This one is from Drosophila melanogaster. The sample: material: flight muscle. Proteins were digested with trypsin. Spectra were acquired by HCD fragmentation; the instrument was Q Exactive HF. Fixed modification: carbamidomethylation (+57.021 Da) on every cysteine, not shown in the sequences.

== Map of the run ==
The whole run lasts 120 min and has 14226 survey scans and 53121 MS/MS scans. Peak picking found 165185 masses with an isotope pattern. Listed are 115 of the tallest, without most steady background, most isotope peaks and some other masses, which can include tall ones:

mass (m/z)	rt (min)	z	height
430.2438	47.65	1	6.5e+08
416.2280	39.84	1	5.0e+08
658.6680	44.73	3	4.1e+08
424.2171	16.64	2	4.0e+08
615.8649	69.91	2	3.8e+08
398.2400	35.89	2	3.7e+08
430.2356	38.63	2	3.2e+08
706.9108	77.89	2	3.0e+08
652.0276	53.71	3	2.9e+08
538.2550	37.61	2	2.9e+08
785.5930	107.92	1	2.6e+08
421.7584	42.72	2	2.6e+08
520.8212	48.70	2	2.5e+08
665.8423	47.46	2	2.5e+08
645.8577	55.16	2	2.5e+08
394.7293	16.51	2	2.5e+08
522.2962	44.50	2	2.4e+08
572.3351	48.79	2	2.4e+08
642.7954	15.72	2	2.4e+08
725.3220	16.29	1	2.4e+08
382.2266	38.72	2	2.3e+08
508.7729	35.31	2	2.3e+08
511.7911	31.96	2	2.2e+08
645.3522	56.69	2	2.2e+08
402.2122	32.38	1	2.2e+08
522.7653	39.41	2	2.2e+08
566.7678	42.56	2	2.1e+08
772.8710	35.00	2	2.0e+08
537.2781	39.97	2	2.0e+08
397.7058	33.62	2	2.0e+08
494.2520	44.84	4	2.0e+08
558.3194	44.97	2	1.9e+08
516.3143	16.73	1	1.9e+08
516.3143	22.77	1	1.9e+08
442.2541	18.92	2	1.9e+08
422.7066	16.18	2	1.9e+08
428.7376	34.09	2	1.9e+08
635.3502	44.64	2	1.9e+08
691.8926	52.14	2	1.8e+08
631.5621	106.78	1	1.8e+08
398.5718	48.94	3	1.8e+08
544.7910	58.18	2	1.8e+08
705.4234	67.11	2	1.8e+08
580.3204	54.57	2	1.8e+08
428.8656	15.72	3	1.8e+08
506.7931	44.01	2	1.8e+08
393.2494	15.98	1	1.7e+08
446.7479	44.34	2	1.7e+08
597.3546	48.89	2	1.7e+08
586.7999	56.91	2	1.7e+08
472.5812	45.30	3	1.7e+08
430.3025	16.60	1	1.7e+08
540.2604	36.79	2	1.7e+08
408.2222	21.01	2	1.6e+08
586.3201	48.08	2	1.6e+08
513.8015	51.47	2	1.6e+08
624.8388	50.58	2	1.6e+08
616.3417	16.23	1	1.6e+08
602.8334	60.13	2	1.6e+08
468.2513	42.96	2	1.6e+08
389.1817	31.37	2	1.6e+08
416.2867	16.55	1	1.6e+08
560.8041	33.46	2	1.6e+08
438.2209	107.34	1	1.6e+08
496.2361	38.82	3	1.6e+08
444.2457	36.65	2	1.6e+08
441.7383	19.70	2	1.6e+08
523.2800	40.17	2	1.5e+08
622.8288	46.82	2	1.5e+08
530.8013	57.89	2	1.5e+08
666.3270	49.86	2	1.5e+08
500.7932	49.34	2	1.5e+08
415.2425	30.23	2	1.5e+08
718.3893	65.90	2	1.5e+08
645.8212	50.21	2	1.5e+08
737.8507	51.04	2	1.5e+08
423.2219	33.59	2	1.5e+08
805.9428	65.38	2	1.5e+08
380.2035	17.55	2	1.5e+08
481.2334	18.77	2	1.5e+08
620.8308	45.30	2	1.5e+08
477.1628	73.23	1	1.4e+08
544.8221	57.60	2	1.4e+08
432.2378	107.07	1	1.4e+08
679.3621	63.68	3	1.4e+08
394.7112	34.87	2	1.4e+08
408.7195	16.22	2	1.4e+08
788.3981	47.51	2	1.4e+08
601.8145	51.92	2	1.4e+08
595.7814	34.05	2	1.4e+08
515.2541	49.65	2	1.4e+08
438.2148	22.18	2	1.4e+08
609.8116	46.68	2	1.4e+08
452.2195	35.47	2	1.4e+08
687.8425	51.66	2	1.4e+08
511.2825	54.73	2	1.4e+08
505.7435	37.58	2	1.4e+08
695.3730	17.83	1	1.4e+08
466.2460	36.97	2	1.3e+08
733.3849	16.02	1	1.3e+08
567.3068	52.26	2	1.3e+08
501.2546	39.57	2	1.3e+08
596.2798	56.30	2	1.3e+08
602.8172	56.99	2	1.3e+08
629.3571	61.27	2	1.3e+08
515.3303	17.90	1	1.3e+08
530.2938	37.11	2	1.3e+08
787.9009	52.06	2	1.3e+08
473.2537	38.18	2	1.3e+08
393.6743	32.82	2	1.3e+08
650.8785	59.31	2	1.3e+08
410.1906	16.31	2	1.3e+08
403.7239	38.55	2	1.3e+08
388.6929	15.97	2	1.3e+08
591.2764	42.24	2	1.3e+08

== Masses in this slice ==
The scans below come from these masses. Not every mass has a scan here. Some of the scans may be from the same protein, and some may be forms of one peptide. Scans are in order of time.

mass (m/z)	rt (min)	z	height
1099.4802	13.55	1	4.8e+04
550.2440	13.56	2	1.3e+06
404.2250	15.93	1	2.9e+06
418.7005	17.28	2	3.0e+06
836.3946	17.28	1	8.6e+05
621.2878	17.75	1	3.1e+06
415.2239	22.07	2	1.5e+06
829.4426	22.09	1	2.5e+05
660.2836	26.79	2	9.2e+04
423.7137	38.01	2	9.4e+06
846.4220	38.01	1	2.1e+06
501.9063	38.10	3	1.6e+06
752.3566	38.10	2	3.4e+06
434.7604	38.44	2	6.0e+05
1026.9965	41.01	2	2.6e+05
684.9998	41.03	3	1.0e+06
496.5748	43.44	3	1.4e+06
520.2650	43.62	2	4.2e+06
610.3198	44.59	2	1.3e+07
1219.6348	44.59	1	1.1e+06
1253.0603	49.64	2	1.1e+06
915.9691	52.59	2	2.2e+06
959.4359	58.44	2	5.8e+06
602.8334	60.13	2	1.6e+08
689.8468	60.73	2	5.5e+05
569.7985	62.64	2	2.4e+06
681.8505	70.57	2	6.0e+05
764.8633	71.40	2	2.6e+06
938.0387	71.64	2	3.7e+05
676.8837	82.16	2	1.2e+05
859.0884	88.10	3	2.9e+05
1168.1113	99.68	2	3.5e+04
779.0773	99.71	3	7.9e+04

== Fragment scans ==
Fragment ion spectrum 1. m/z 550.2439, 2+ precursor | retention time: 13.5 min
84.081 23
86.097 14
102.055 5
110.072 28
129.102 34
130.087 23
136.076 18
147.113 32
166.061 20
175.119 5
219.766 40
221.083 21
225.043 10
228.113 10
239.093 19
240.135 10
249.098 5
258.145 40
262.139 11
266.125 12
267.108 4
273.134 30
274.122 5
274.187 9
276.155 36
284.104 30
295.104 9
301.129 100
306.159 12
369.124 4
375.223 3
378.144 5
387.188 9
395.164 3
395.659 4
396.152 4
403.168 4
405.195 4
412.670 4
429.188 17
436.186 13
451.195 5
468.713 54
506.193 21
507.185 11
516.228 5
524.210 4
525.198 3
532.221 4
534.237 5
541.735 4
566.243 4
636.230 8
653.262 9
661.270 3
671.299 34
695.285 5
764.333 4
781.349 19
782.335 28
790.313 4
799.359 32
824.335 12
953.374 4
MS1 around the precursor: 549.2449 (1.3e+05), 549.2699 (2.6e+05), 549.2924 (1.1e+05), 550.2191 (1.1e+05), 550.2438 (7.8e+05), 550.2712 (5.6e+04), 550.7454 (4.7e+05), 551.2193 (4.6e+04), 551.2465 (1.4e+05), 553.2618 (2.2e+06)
Leading candidate: YHQHEEEK (confidence 99%)
Protein: BcDNA.GH08312 (Sap-r, Q9Y125)
Annotation:
84.081	immonium K-NH3
102.055	immonium E
110.072	immonium H
129.102	y1-H2O
130.087	y1-NH3
136.076	immonium Y
147.113	y1
249.098	internal HE-H2O
258.145	y2-H2O
266.125	internal HQ
267.108	internal HE
273.134	a2
276.155	y2
301.129	b2
378.144	internal HEE-H2O
387.188	y3-H2O
395.164	internal QHE
396.152	internal HEE
405.195	y3
412.670	b6^2
429.188	b3
468.713	y7^2
516.228	y4-H2O
524.210	internal QHEE
525.198	internal HEEE
534.237	y4
541.735	p-NH3^2
566.243	b4
671.299	y5
695.285	b5
781.349	y6-H2O
782.335	y6-NH3
799.359	y6
824.335	b6
953.374	b7

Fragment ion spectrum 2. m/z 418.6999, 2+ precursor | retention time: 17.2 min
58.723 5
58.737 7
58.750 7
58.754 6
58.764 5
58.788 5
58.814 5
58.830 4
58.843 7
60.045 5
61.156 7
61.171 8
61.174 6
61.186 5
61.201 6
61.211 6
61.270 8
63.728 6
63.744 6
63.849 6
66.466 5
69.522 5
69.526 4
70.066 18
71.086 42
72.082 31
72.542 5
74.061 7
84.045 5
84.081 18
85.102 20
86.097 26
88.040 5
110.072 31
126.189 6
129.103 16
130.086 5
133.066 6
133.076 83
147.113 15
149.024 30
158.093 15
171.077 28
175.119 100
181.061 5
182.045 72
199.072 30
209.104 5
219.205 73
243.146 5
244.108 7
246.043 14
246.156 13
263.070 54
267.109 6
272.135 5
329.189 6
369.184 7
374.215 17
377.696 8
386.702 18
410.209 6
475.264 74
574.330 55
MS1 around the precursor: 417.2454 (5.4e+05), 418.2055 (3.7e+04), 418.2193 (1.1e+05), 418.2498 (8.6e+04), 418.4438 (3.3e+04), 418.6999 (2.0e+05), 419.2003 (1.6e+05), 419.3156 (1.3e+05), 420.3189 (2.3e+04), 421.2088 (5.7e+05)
Leading candidate: DM[+15.9949]VTQAR (confidence 99%)
Protein: BcDNA.GH08312 (Sap-r, Q9Y125)
Annotation:
72.082	immonium V
74.061	immonium T
84.045	immonium Q-NH3
88.040	a1
158.093	y1-NH3
175.119	y1
199.072	b2-CH4SO
246.156	y2
263.070	b2
374.215	y3
386.702	p-CH4SO^2
475.264	y4
574.330	y5

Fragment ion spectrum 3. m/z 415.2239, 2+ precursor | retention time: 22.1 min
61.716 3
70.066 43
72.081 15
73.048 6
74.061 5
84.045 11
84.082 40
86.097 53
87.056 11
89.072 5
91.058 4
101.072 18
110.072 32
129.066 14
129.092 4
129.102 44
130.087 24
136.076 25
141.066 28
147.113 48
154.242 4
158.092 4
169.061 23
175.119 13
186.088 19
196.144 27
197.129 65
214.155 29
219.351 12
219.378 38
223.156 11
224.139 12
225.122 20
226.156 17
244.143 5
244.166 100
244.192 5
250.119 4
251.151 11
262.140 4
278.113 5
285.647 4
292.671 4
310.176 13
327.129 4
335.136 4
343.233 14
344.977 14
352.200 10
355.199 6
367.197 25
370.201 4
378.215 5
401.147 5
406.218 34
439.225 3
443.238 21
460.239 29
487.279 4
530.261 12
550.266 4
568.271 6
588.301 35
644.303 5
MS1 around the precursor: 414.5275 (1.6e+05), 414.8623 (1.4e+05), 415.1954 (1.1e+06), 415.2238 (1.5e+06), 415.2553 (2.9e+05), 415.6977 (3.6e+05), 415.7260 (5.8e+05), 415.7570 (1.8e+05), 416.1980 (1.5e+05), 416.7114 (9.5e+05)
Leading candidate: QLGASEPK (confidence 85%)
Protein: BcDNA.GH08312 (Sap-r, Q9Y125)
Annotation:
70.066	immonium P
84.045	immonium E-H2O
84.082	immonium K-NH3
86.097	immonium L/I
101.072	a1
129.066	internal GA
129.102	y1-H2O
130.087	y1-NH3
147.113	y1
214.155	a2
224.139	b2-H2O
225.122	b2-NH3
226.156	y2-H2O
244.166	y2
285.647	y6-H2O^2
352.200	b4-H2O
355.199	y3-H2O
406.218	p-H2O^2
439.225	b5-H2O
460.239	y4
568.271	b6-H2O
588.301	y6

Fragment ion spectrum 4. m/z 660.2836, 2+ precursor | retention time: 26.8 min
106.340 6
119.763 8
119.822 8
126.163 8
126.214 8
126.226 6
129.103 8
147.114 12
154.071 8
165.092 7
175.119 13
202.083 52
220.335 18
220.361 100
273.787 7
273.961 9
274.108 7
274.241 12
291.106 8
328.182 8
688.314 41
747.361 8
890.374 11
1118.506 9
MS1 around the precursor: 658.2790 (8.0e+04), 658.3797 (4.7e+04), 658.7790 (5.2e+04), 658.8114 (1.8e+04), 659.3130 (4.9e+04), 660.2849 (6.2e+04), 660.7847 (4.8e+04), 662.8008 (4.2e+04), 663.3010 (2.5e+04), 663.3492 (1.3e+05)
Leading candidate: SNVESDPDEAEK (confidence 90%)
Protein: RE60105p (Dmel\CG32109, Q9VU04)
Annotation:
129.103	y1-H2O
147.114	y1
202.083	b2
688.314	y6
890.374	y8
1118.506	y10

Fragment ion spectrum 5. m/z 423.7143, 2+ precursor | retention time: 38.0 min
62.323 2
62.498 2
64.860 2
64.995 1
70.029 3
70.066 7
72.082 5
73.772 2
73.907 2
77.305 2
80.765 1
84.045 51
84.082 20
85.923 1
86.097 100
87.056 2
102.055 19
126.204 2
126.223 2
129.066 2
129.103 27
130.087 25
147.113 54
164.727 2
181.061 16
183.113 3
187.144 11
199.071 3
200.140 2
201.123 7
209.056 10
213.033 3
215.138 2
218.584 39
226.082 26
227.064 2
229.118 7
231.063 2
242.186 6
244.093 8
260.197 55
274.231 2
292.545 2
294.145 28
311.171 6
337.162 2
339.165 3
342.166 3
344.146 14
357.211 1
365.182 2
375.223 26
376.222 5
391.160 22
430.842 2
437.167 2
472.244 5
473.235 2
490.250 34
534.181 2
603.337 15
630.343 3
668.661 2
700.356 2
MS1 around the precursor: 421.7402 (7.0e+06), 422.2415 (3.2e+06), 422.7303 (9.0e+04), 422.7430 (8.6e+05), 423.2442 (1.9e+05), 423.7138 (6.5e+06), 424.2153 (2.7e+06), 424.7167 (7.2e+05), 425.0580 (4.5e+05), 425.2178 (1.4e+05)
Leading candidate: ENLDDLK (confidence 99%)
Protein: Sodium/potassium-transporting ATPase subunit alpha (Atpalpha, P13607)
Annotation:
84.045	immonium E-H2O
84.082	immonium K-NH3
86.097	immonium L/I
87.056	immonium N
102.055	a1
129.103	y1-H2O
130.087	y1-NH3
147.113	y1
201.123	internal LD-CO
226.082	b2-H2O
227.064	b2-NH3
229.118	internal LD
231.063	internal DD
242.186	y2-H2O
244.093	b2
260.197	y2
339.165	b3-H2O
344.146	internal LDD
357.211	y3-H2O
375.223	y3
472.244	y4-H2O
490.250	y4
603.337	y5
700.356	y6-NH3

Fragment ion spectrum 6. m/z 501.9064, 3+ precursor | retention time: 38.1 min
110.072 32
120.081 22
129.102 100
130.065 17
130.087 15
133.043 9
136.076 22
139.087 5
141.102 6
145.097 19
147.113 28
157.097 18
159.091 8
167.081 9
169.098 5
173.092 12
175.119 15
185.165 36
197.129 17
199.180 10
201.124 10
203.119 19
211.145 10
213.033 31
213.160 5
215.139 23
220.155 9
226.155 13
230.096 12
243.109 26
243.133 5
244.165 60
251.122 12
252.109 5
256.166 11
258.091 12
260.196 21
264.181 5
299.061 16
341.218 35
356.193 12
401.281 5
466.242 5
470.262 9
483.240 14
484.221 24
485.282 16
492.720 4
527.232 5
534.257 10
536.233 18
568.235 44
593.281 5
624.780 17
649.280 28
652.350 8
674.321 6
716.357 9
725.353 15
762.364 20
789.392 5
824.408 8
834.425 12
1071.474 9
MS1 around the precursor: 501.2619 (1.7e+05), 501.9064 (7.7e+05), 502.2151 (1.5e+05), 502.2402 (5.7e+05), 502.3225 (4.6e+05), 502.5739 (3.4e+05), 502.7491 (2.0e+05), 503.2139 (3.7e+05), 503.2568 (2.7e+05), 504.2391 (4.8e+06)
Leading candidate: GVVISCGDHTVM[+15.9949]GR (confidence 90%)
Protein: Sodium/potassium-transporting ATPase subunit alpha (Atpalpha, P13607)
Annotation:
110.072	immonium H
129.102	a2
133.043	immonium C(cam)
139.087	b2-H2O
157.097	b2
175.119	y1
256.166	b3
536.233	y10-CH4SO^2
568.235	y10^2
624.780	y11^2
652.350	y6-CH4SO
674.321	y12^2
716.357	y6
824.408	y8-CH4SO

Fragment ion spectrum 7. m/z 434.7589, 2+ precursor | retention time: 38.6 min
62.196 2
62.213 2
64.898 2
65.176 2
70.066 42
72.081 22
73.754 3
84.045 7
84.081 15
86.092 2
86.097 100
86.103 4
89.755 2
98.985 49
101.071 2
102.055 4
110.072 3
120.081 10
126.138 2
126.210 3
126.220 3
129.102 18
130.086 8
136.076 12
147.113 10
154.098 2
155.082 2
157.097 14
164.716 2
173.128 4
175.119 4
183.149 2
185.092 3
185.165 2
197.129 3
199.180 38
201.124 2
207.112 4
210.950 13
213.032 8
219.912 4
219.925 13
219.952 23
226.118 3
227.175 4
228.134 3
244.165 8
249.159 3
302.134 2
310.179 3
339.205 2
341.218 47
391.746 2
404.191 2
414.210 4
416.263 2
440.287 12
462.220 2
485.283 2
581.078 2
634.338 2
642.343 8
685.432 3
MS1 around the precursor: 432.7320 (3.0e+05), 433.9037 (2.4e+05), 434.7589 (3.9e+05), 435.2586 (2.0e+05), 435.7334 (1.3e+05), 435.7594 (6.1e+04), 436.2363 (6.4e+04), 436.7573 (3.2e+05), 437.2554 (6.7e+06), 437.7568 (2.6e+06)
Leading candidate: LLSDVPPK (confidence 95%)
Protein: BcDNA.GH08312 (Sap-r, Q9Y125)
Annotation:
70.066	immonium P
72.081	immonium V
84.081	immonium K-NH3
86.097	immonium L/I
129.102	y1-H2O
130.086	y1-NH3
147.113	y1
173.128	internal LS-CO
197.129	internal VP
199.180	a2
201.124	internal LS
227.175	b2
244.165	y2
302.134	internal SDV
341.218	y3
440.287	y4
642.343	y6

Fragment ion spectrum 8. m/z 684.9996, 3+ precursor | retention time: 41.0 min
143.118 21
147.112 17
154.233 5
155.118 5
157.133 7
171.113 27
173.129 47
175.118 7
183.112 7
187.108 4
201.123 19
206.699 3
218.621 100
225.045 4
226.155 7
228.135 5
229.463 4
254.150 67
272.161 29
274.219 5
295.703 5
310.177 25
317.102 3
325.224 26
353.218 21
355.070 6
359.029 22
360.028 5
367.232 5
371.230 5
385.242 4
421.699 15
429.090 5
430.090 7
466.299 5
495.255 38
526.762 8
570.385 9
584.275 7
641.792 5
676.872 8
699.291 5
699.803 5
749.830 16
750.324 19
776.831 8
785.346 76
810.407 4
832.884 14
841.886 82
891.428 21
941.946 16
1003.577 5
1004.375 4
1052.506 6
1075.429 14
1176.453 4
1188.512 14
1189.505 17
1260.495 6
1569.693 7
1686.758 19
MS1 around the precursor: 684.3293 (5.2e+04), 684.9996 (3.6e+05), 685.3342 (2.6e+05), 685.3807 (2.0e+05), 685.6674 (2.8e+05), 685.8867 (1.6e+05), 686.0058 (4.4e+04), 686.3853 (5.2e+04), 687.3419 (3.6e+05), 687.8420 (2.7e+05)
Leading candidate: VATVIATDDDNRTADGQYK (confidence 99%)
Protein: Sodium/potassium-transporting ATPase subunit alpha (Atpalpha, P13607)
Annotation:
143.118	a2
147.112	y1
171.113	b2
173.129	internal TV-CO
183.112	internal TV-H2O
201.123	internal TV
254.150	b3-H2O
272.161	b3
310.177	y2
353.218	b4-H2O
371.230	b4
466.299	b5-H2O
495.255	y4
526.762	y9^2
584.275	y10^2
641.792	y11^2
749.830	y13^2
776.831	y14-NH3^2
785.346	y14^2
832.884	y15-H2O^2
841.886	y15^2
891.428	y16^2
941.946	y17^2
1052.506	y9
1569.693	y14

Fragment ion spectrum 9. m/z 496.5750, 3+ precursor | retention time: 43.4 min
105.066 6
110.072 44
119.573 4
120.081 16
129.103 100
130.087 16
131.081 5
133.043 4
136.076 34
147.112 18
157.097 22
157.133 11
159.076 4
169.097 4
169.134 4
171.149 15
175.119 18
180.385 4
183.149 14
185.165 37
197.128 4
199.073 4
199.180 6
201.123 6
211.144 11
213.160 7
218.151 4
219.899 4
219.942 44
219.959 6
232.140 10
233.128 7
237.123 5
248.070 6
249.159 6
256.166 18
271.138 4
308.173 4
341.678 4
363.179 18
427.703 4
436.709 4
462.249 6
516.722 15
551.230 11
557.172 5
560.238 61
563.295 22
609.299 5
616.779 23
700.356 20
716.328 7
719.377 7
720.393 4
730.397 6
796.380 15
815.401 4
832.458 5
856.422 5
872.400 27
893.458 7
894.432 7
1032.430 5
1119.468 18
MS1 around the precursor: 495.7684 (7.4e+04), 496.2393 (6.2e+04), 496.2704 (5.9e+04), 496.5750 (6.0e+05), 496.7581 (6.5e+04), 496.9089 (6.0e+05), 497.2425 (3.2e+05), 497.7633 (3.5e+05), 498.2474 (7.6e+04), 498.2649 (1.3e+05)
Relative to scan 6, the neutral mass is about 15.99 Da lighter. Recurring here: that scan's b2, b3 and y1. Moved by the same mass, divided by the ion's charge: that scan's y6 to 700.356, y10^2 to 560.238, y11^2 to 616.779.
Leading candidate: GVVISCGDHTVMGR (confidence 99%)
Protein: Sodium/potassium-transporting ATPase subunit alpha (Atpalpha, P13607)
Annotation:
110.072	immonium H
129.103	a2
133.043	immonium C(cam)
157.097	b2
175.119	y1
185.165	internal VI-CO
201.123	internal IS
213.160	internal VI
232.140	y2
248.070	internal SC
256.166	b3
341.678	y6-H2O^2
363.179	y3
427.703	y8-H2O^2
436.709	y8^2
462.249	y4
516.722	y9^2
551.230	y10-H2O^2
560.238	y10^2
563.295	y5
616.779	y11^2
700.356	y6
872.400	y8
1032.430	y9
1119.468	y10

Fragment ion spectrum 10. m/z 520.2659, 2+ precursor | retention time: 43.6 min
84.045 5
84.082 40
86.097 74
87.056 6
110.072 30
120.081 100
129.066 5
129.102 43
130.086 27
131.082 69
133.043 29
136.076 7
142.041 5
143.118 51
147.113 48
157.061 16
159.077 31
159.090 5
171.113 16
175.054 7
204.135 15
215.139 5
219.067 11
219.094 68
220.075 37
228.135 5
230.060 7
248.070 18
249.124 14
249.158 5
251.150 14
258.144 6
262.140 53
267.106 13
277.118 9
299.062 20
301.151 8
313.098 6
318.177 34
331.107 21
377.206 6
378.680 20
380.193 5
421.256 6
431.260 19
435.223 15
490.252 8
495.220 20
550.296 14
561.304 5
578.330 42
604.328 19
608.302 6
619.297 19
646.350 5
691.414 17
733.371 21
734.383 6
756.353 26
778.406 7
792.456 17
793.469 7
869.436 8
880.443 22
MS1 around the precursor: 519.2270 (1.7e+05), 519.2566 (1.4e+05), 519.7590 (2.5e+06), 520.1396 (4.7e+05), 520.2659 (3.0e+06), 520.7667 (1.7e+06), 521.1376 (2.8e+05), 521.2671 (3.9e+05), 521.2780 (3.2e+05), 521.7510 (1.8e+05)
Leading candidate: CSTIFINGK (confidence 99%)
Protein: Sodium/potassium-transporting ATPase subunit alpha (Atpalpha, P13607)
Annotation:
84.082	immonium K-NH3
86.097	immonium L/I
87.056	immonium N
120.081	immonium F
129.102	y1-H2O
130.086	y1-NH3
133.043	a1
147.113	y1
204.135	y2
220.075	a2
230.060	b2-H2O
248.070	b2
301.151	y3-NH3
318.177	y3
331.107	b3-H2O
431.260	y4
561.304	y5-NH3
578.330	y5
691.414	y6
792.456	y7
Apparently also in the isolation window: GILHELDDK, 2+, precursor 520.28. Ions: b2 171.113, y2 262.140, b4 421.256, y4 490.252, b5 550.296, y5 619.297, y6 756.353, b7 778.406, y7 869.436

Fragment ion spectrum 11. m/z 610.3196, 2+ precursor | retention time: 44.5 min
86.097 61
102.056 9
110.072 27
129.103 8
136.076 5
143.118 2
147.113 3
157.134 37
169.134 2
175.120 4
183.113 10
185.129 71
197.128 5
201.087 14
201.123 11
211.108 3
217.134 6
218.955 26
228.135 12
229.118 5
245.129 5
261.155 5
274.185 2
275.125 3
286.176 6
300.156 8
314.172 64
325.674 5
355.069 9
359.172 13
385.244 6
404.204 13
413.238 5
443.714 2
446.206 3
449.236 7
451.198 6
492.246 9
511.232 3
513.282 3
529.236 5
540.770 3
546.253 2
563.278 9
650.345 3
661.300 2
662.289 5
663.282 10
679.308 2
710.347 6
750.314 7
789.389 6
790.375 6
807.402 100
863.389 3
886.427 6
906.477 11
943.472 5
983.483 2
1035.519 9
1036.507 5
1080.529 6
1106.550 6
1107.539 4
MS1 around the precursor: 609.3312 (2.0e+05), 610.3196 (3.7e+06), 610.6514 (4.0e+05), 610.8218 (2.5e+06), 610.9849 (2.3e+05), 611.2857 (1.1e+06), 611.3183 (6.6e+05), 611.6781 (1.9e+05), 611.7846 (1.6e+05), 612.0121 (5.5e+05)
Leading candidate: IAEVPFNSTNK (confidence 99%)
Protein: Sodium/potassium-transporting ATPase subunit alpha (Atpalpha, P13607)
Annotation:
86.097	immonium L/I
102.056	immonium E
129.103	y1-H2O
147.113	y1
157.134	a2
169.134	internal VP-CO
185.129	b2
197.128	internal VP
201.087	internal AE
201.123	internal EV-CO
211.108	internal EV-H2O
217.134	internal PF-CO
229.118	internal EV
245.129	internal PF
261.155	y2
286.176	a3
300.156	internal AEV
314.172	b3
359.172	internal PFN
385.244	a4
404.204	y7^2
413.238	b4
446.206	internal PFNS
449.236	y4
546.253	y5-NH3
563.278	y5
710.347	y6
789.389	y7-H2O
790.375	y7-NH3
807.402	y7
906.477	y8
1035.519	y9
1106.550	y10
Apparently also in the isolation window: HIYVHVPPPEQEEVR, 3+, precursor 610.32. Ions: y1 175.120, b4 513.282, b5 650.345, y7 886.427, y8 983.483, y9 1080.529

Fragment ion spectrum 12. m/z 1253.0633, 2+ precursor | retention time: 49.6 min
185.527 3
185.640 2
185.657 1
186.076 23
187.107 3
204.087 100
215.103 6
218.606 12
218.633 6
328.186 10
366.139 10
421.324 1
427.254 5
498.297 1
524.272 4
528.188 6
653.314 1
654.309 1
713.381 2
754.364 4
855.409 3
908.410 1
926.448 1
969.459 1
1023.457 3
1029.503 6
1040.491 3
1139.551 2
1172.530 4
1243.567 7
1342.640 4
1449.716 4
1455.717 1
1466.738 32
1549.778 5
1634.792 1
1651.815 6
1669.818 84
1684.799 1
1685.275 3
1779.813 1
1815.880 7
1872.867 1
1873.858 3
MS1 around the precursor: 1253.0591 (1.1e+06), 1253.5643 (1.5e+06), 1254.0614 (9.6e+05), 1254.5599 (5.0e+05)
Leading candidate: DVLVAN[+1038.3751]TTETEFK (confidence 90%)
Protein: BcDNA.GH08312 (Sap-r, Q9Y125)
Annotation:
186.076	HexNAc-H2O oxonium
187.107	a2
204.087	HexNAc oxonium
215.103	b2
328.186	b3
366.139	HexHexNAc oxonium
427.254	b4
498.297	b5
524.272	y4
528.188	Hex2HexNAc oxonium
653.314	y5
713.381	b7
754.364	y6
855.409	y7
926.448	b9-NH3
969.459	y8
1023.457	y9-NH3
1040.491	y9
1139.551	y10
1466.738	Y0
1669.818	Y1
1815.880	Y1+Fuc

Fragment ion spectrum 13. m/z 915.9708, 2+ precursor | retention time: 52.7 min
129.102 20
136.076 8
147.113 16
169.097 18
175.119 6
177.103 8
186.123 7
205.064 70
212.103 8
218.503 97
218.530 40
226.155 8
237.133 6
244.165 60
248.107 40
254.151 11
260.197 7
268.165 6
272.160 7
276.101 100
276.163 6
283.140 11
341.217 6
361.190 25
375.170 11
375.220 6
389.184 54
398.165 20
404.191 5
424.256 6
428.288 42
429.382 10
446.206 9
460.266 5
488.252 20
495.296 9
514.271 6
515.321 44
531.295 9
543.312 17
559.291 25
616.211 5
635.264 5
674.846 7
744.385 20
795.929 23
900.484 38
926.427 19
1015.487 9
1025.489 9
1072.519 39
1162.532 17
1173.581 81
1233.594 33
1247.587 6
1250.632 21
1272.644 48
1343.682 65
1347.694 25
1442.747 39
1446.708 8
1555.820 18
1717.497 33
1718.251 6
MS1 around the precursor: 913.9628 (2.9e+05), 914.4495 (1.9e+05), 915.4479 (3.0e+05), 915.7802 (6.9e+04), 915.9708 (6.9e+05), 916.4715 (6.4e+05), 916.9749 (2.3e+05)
Leading candidate: M[+15.9949]GAIVAVTGDGVNDSPALK (confidence 99%)
Protein: Sodium/potassium-transporting ATPase subunit alpha (Atpalpha, P13607)
Annotation:
129.102	y1-H2O
147.113	y1
169.097	internal PA
205.064	b2
212.103	b3-CH4SO
248.107	a3
254.151	internal AVT-H2O
260.197	y2
272.160	internal AVT
276.101	b3
341.217	internal GAIV
361.190	a4
389.184	b4
424.256	b5-CH4SO
428.288	y4
488.252	b5
495.296	b6-CH4SO
515.321	y5
531.295	a6
559.291	b6
744.385	y7
900.484	y9
1072.519	y11
1173.581	y12
1272.644	y13
1343.682	y14
1442.747	y15
1555.820	y16

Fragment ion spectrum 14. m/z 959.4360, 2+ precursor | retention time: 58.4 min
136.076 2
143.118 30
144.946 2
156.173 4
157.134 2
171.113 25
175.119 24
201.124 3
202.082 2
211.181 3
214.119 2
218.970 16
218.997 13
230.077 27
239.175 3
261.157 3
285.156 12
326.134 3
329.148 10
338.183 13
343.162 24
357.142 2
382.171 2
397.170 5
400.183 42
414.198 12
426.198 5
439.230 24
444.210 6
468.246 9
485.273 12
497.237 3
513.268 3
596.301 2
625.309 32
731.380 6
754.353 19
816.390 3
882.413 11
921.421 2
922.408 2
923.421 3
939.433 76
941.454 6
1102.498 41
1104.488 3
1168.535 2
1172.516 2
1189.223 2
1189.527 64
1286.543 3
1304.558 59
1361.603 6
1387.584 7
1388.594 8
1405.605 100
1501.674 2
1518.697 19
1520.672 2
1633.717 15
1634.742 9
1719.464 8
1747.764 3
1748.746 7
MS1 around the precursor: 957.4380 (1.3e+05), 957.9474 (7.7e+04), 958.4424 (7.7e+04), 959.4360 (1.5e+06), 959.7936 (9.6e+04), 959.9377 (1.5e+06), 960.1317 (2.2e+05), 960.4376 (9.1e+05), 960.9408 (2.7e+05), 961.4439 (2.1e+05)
Leading candidate: AVNDLTDSYGQEWTYR (confidence 99%)
Protein: Sodium/potassium-transporting ATPase subunit alpha (Atpalpha, P13607)
Annotation:
136.076	immonium Y
143.118	a2
171.113	b2
175.119	y1
202.082	internal ND-CO
214.119	internal VN
230.077	internal ND
285.156	b3
329.148	internal VND
338.183	y2
343.162	internal NDL
382.171	b4-H2O
400.183	b4
439.230	y3
444.210	internal NDLT
485.273	a5
513.268	b5
596.301	b6-H2O
625.309	y4
754.353	y5
882.413	y6
921.421	y7-H2O
922.408	y7-NH3
939.433	y7
1102.498	y8
1189.527	y9
1286.543	y10-H2O
1304.558	y10
1387.584	y11-H2O
1388.594	y11-H2O iso1
1405.605	y11
1501.674	y12-NH3
1518.697	y12
1633.717	y13
1747.764	y14

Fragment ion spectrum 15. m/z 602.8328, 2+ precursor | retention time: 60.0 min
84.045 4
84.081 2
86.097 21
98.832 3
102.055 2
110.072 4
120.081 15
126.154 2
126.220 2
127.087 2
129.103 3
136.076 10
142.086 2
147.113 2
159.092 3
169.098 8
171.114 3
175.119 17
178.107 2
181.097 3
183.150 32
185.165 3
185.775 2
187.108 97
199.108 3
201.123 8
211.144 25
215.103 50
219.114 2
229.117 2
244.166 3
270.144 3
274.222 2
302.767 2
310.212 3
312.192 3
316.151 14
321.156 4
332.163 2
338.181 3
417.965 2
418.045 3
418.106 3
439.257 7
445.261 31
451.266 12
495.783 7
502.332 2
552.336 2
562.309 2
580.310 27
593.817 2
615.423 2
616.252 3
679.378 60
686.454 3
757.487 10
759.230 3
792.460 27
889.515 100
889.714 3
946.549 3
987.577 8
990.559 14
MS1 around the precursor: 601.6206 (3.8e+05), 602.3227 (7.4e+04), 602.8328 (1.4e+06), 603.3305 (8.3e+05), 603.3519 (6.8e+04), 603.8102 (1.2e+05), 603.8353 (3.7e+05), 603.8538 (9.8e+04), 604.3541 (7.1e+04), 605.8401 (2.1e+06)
Leading candidate: unidentified

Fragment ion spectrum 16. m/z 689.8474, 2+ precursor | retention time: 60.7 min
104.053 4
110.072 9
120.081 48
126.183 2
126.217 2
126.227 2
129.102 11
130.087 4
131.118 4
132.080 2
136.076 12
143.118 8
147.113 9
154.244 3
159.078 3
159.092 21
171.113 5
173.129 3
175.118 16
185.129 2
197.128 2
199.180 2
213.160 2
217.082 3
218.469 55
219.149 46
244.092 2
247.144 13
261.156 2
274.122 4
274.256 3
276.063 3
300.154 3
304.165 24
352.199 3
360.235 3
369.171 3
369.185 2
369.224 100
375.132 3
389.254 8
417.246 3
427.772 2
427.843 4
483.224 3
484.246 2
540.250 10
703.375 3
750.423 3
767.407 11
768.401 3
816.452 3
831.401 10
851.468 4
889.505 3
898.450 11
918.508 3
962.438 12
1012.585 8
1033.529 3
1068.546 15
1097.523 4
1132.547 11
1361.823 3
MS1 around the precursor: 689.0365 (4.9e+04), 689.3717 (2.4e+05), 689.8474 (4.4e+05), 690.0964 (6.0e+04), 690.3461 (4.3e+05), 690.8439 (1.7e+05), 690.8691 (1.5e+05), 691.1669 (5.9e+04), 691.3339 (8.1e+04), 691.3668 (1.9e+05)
Leading candidate: FVGLMSM[+15.9949]IDPPR (confidence 98%)
Protein: Sodium/potassium-transporting ATPase subunit alpha (Atpalpha, P13607)
Annotation:
104.053	immonium M
120.081	immonium F
143.118	internal GL-CO
171.113	internal GL
175.118	y1
219.149	a2
247.144	b2
304.165	b3
352.199	y3-NH3
369.224	y3
389.254	a4
417.246	b4
484.246	y4
767.407	y7-CH4SO
831.401	y7
962.438	y8
1068.546	y10-CH4SO
1132.547	y10

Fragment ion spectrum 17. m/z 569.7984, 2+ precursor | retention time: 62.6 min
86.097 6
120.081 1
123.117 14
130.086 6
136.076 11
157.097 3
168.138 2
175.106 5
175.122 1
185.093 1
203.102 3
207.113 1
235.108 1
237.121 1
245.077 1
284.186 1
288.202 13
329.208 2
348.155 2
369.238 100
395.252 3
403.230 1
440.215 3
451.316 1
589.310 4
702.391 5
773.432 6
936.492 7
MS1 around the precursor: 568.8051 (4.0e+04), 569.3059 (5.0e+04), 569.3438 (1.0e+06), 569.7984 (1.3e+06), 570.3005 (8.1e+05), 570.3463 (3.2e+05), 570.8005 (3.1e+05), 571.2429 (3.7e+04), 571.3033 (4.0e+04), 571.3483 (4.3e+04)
Leading candidate: TTYALWDLR (confidence 99%)
Protein: BcDNA.GH08312 (Sap-r, Q9Y125)
Annotation:
86.097	immonium L/I
136.076	immonium Y
175.106	a2
185.093	b2-H2O
203.102	b2
288.202	y2
348.155	b3-H2O
403.230	y3
589.310	y4
702.391	y5
773.432	y6
936.492	y7

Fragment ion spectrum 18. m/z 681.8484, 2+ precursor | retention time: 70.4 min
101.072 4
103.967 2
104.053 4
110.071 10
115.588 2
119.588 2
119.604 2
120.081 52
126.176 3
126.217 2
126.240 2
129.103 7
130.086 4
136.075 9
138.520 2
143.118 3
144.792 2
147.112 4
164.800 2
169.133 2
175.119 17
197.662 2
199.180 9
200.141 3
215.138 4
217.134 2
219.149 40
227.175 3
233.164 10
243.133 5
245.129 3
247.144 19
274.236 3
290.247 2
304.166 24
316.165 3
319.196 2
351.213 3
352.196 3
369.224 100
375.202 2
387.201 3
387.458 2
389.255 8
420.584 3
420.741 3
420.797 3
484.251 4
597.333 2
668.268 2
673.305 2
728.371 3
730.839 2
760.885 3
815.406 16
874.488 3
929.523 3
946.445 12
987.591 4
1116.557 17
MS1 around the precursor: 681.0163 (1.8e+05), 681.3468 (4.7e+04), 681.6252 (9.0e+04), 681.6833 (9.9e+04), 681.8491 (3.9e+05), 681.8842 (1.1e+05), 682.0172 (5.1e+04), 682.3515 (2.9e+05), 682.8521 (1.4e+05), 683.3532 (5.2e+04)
Relative to scan 16, the neutral mass is about 16.00 Da lighter. Recurring here: that scan's b2, b3, y1, y3 and y4. Shifted by that mass: that scan's y7 to 815.406, y8 to 946.445, y10 to 1116.557.
Leading candidate: FVGLMSMIDPPR (confidence 99%)
Protein: Sodium/potassium-transporting ATPase subunit alpha (Atpalpha, P13607)
Annotation:
104.053	immonium M
120.081	immonium F
175.119	y1
219.149	a2
245.129	internal LM
247.144	b2
304.166	b3
351.213	y3-H2O
352.196	y3-NH3
369.224	y3
484.251	y4
597.333	y5
728.371	y6
815.406	y7
946.445	y8
1116.557	y10

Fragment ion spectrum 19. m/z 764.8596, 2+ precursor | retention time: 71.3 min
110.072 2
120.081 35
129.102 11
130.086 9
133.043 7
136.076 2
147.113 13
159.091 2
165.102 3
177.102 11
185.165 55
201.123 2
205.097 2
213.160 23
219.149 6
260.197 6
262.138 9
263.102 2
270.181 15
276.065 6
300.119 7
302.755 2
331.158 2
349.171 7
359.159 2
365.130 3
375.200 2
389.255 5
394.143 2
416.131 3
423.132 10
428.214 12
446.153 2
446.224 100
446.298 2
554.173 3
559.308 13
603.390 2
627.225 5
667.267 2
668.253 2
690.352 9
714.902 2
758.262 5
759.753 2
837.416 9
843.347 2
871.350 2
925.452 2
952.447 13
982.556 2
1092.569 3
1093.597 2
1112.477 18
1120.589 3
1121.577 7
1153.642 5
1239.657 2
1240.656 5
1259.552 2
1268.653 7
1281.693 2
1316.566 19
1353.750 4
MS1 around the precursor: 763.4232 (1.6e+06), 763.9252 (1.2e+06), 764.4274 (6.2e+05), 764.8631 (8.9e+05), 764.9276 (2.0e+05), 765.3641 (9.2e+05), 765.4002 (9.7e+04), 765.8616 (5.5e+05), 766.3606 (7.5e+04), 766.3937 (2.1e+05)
Leading candidate: VLGFCDFMLPSDK (confidence 99%)
Protein: Sodium/potassium-transporting ATPase subunit alpha (Atpalpha, P13607)
Annotation:
120.081	immonium F
129.102	y1-H2O
130.086	y1-NH3
133.043	immonium C(cam)
147.113	y1
177.102	internal GF-CO
185.165	a2
205.097	internal GF
213.160	b2
262.138	y2
263.102	internal DF
270.181	b3
276.065	internal CD
300.119	internal PSD
331.158	y3-H2O
349.171	y3
365.130	internal GFC
394.143	internal DFM
423.132	internal FCD
428.214	y4-H2O
446.224	y4
554.173	internal CDFM
559.308	y5
690.352	y6
837.416	y7
952.447	y8
1112.477	y9
1259.552	y10
1316.566	y11

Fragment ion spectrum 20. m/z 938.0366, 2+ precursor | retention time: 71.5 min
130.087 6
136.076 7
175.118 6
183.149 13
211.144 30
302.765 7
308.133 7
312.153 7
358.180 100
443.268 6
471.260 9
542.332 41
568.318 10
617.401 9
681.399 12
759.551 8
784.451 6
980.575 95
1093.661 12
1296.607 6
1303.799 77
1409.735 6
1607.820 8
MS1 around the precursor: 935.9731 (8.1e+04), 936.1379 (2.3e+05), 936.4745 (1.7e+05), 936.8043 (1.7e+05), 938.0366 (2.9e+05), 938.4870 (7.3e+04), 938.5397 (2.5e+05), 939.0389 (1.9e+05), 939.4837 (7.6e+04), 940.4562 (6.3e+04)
Leading candidate: DVPIM[+15.9949]PLLPVIEPAQVK (confidence 90%)
Protein: BcDNA.GH08312 (Sap-r, Q9Y125)
Annotation:
130.087	y1-NH3
183.149	internal PI-CO
211.144	internal PI
312.153	b3
358.180	internal PIM[+15.9949]
471.260	internal IM[+15.9949]PL
542.332	y5
568.318	internal PIM[+15.9949]PL
681.399	internal PIM[+15.9949]PLL
784.451	y7
980.575	y9
1093.661	y10
1303.799	y12

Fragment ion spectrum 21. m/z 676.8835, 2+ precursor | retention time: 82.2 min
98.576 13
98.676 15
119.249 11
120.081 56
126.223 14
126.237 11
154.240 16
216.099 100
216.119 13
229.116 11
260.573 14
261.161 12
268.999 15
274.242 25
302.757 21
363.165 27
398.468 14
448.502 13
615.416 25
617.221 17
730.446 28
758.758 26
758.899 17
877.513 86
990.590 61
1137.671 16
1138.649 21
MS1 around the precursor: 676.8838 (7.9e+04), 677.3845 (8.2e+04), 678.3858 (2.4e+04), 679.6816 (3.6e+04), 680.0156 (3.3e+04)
Leading candidate: TNFLFDIITLR (confidence 99%)
Protein: RE60105p (Dmel\CG32109, Q9VU04)
Annotation:
120.081	immonium F
216.099	b2
229.116	internal DI
261.161	internal FL
363.165	b3
615.416	y5
730.446	y6
877.513	y7
990.590	y8
1137.671	y9

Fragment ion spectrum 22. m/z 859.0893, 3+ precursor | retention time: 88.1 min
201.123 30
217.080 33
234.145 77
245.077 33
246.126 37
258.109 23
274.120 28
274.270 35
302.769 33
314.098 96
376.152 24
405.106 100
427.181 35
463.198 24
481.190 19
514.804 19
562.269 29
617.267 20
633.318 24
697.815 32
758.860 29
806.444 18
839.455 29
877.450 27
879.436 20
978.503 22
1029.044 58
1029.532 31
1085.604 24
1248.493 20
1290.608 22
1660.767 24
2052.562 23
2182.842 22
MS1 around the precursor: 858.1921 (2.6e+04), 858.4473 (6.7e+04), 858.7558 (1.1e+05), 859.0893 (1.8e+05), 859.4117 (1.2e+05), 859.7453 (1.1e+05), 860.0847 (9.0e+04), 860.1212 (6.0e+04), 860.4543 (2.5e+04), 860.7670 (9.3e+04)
Leading candidate: DECLSIVDQYYHVIYETLVSK at M+1 (confidence 90%)
Protein: BcDNA.GH08312 (Sap-r, Q9Y125)
Annotation:
217.080	a2
234.145	y2
245.077	b2
405.106	b3
839.455	y7
879.436	y14^2
1029.044	y17^2

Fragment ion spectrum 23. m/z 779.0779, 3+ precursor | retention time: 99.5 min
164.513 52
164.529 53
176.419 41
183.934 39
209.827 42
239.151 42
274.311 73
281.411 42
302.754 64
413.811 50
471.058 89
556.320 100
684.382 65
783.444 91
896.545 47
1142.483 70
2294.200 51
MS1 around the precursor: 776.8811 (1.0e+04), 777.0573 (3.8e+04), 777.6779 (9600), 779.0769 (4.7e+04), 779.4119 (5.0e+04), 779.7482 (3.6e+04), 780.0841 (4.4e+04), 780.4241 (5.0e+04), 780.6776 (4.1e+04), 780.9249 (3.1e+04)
Leading candidate: NFVEM[+15.9949]YGDAVIALLVQGLNPR (confidence 90%)
Protein: BcDNA.GH08312 (Sap-r, Q9Y125)
Annotation:
556.320	y5
684.382	y6
783.444	y7
896.545	y8
1142.483	b10

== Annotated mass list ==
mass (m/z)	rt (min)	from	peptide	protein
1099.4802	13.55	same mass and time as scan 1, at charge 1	YHQHEEEK	Sap-r
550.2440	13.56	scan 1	YHQHEEEK	Sap-r
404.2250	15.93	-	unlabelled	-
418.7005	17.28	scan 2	DM[+15.9949]VTQAR	Sap-r
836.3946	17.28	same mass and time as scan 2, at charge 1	DM[+15.9949]VTQAR	Sap-r
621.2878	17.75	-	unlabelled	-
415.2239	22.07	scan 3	QLGASEPK	Sap-r
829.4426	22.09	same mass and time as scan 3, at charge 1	QLGASEPK	Sap-r
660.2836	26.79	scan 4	SNVESDPDEAEK	RE60105p (Q9VU04)
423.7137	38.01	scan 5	ENLDDLK	Atpalpha
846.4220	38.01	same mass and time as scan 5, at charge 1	ENLDDLK	Atpalpha
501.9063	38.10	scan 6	GVVISCGDHTVM[+15.9949]GR	Atpalpha
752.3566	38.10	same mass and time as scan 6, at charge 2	GVVISCGDHTVM[+15.9949]GR	Atpalpha
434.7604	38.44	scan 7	LLSDVPPK	Sap-r
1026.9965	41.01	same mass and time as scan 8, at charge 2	VATVIATDDDNRTADGQYK	Atpalpha
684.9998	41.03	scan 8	VATVIATDDDNRTADGQYK	Atpalpha
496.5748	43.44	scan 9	GVVISCGDHTVMGR	Atpalpha
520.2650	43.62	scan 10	CSTIFINGK	Atpalpha
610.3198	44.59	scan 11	IAEVPFNSTNK	Atpalpha
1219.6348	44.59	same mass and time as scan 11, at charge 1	IAEVPFNSTNK	Atpalpha
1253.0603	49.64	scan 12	DVLVAN[+1038.3751]TTETEFK	Sap-r
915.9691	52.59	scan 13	M[+15.9949]GAIVAVTGDGVNDSPALK	Atpalpha
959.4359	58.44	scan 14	AVNDLTDSYGQEWTYR	Atpalpha
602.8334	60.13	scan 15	unlabelled	-
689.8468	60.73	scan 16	FVGLMSM[+15.9949]IDPPR	Atpalpha
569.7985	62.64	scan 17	TTYALWDLR	Sap-r
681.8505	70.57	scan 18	FVGLMSMIDPPR	Atpalpha
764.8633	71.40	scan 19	VLGFCDFMLPSDK	Atpalpha
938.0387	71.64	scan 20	DVPIM[+15.9949]PLLPVIEPAQVK	Sap-r
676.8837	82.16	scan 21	TNFLFDIITLR	RE60105p (Q9VU04)
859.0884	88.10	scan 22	DECLSIVDQYYHVIYETLVSK at M+1	Sap-r
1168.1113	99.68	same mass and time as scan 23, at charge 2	NFVEM[+15.9949]YGDAVIALLVQGLNPR	Sap-r
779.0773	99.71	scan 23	NFVEM[+15.9949]YGDAVIALLVQGLNPR	Sap-r

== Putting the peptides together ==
- Scans 1, 2, 3, 7, 12, 17, 20, 22 and 23: 9 peptides of BcDNA.GH08312 (Sap-r, Q9Y125). These scans cover residues 77-83, 263-270, 299-311, 326-346, 369-385, 398-405, 481-501, 613-621 and 833-840 of its 953 residues.
- Scans 4 and 21: 2 peptides of RE60105p (Dmel\CG32109, Q9VU04). These scans cover residues 128-150 of its 231 residues.
- Scans 5, 6, 8, 9, 10, 11, 13, 14, 16, 18 and 19: 9 peptides of Sodium/potassium-transporting ATPase subunit alpha (Atpalpha, P13607). These scans cover residues 17-35, 48-54, 274-287, 495-505, 536-544, 570-582, 603-614, 726-744 and 912-927 of its 1041 residues.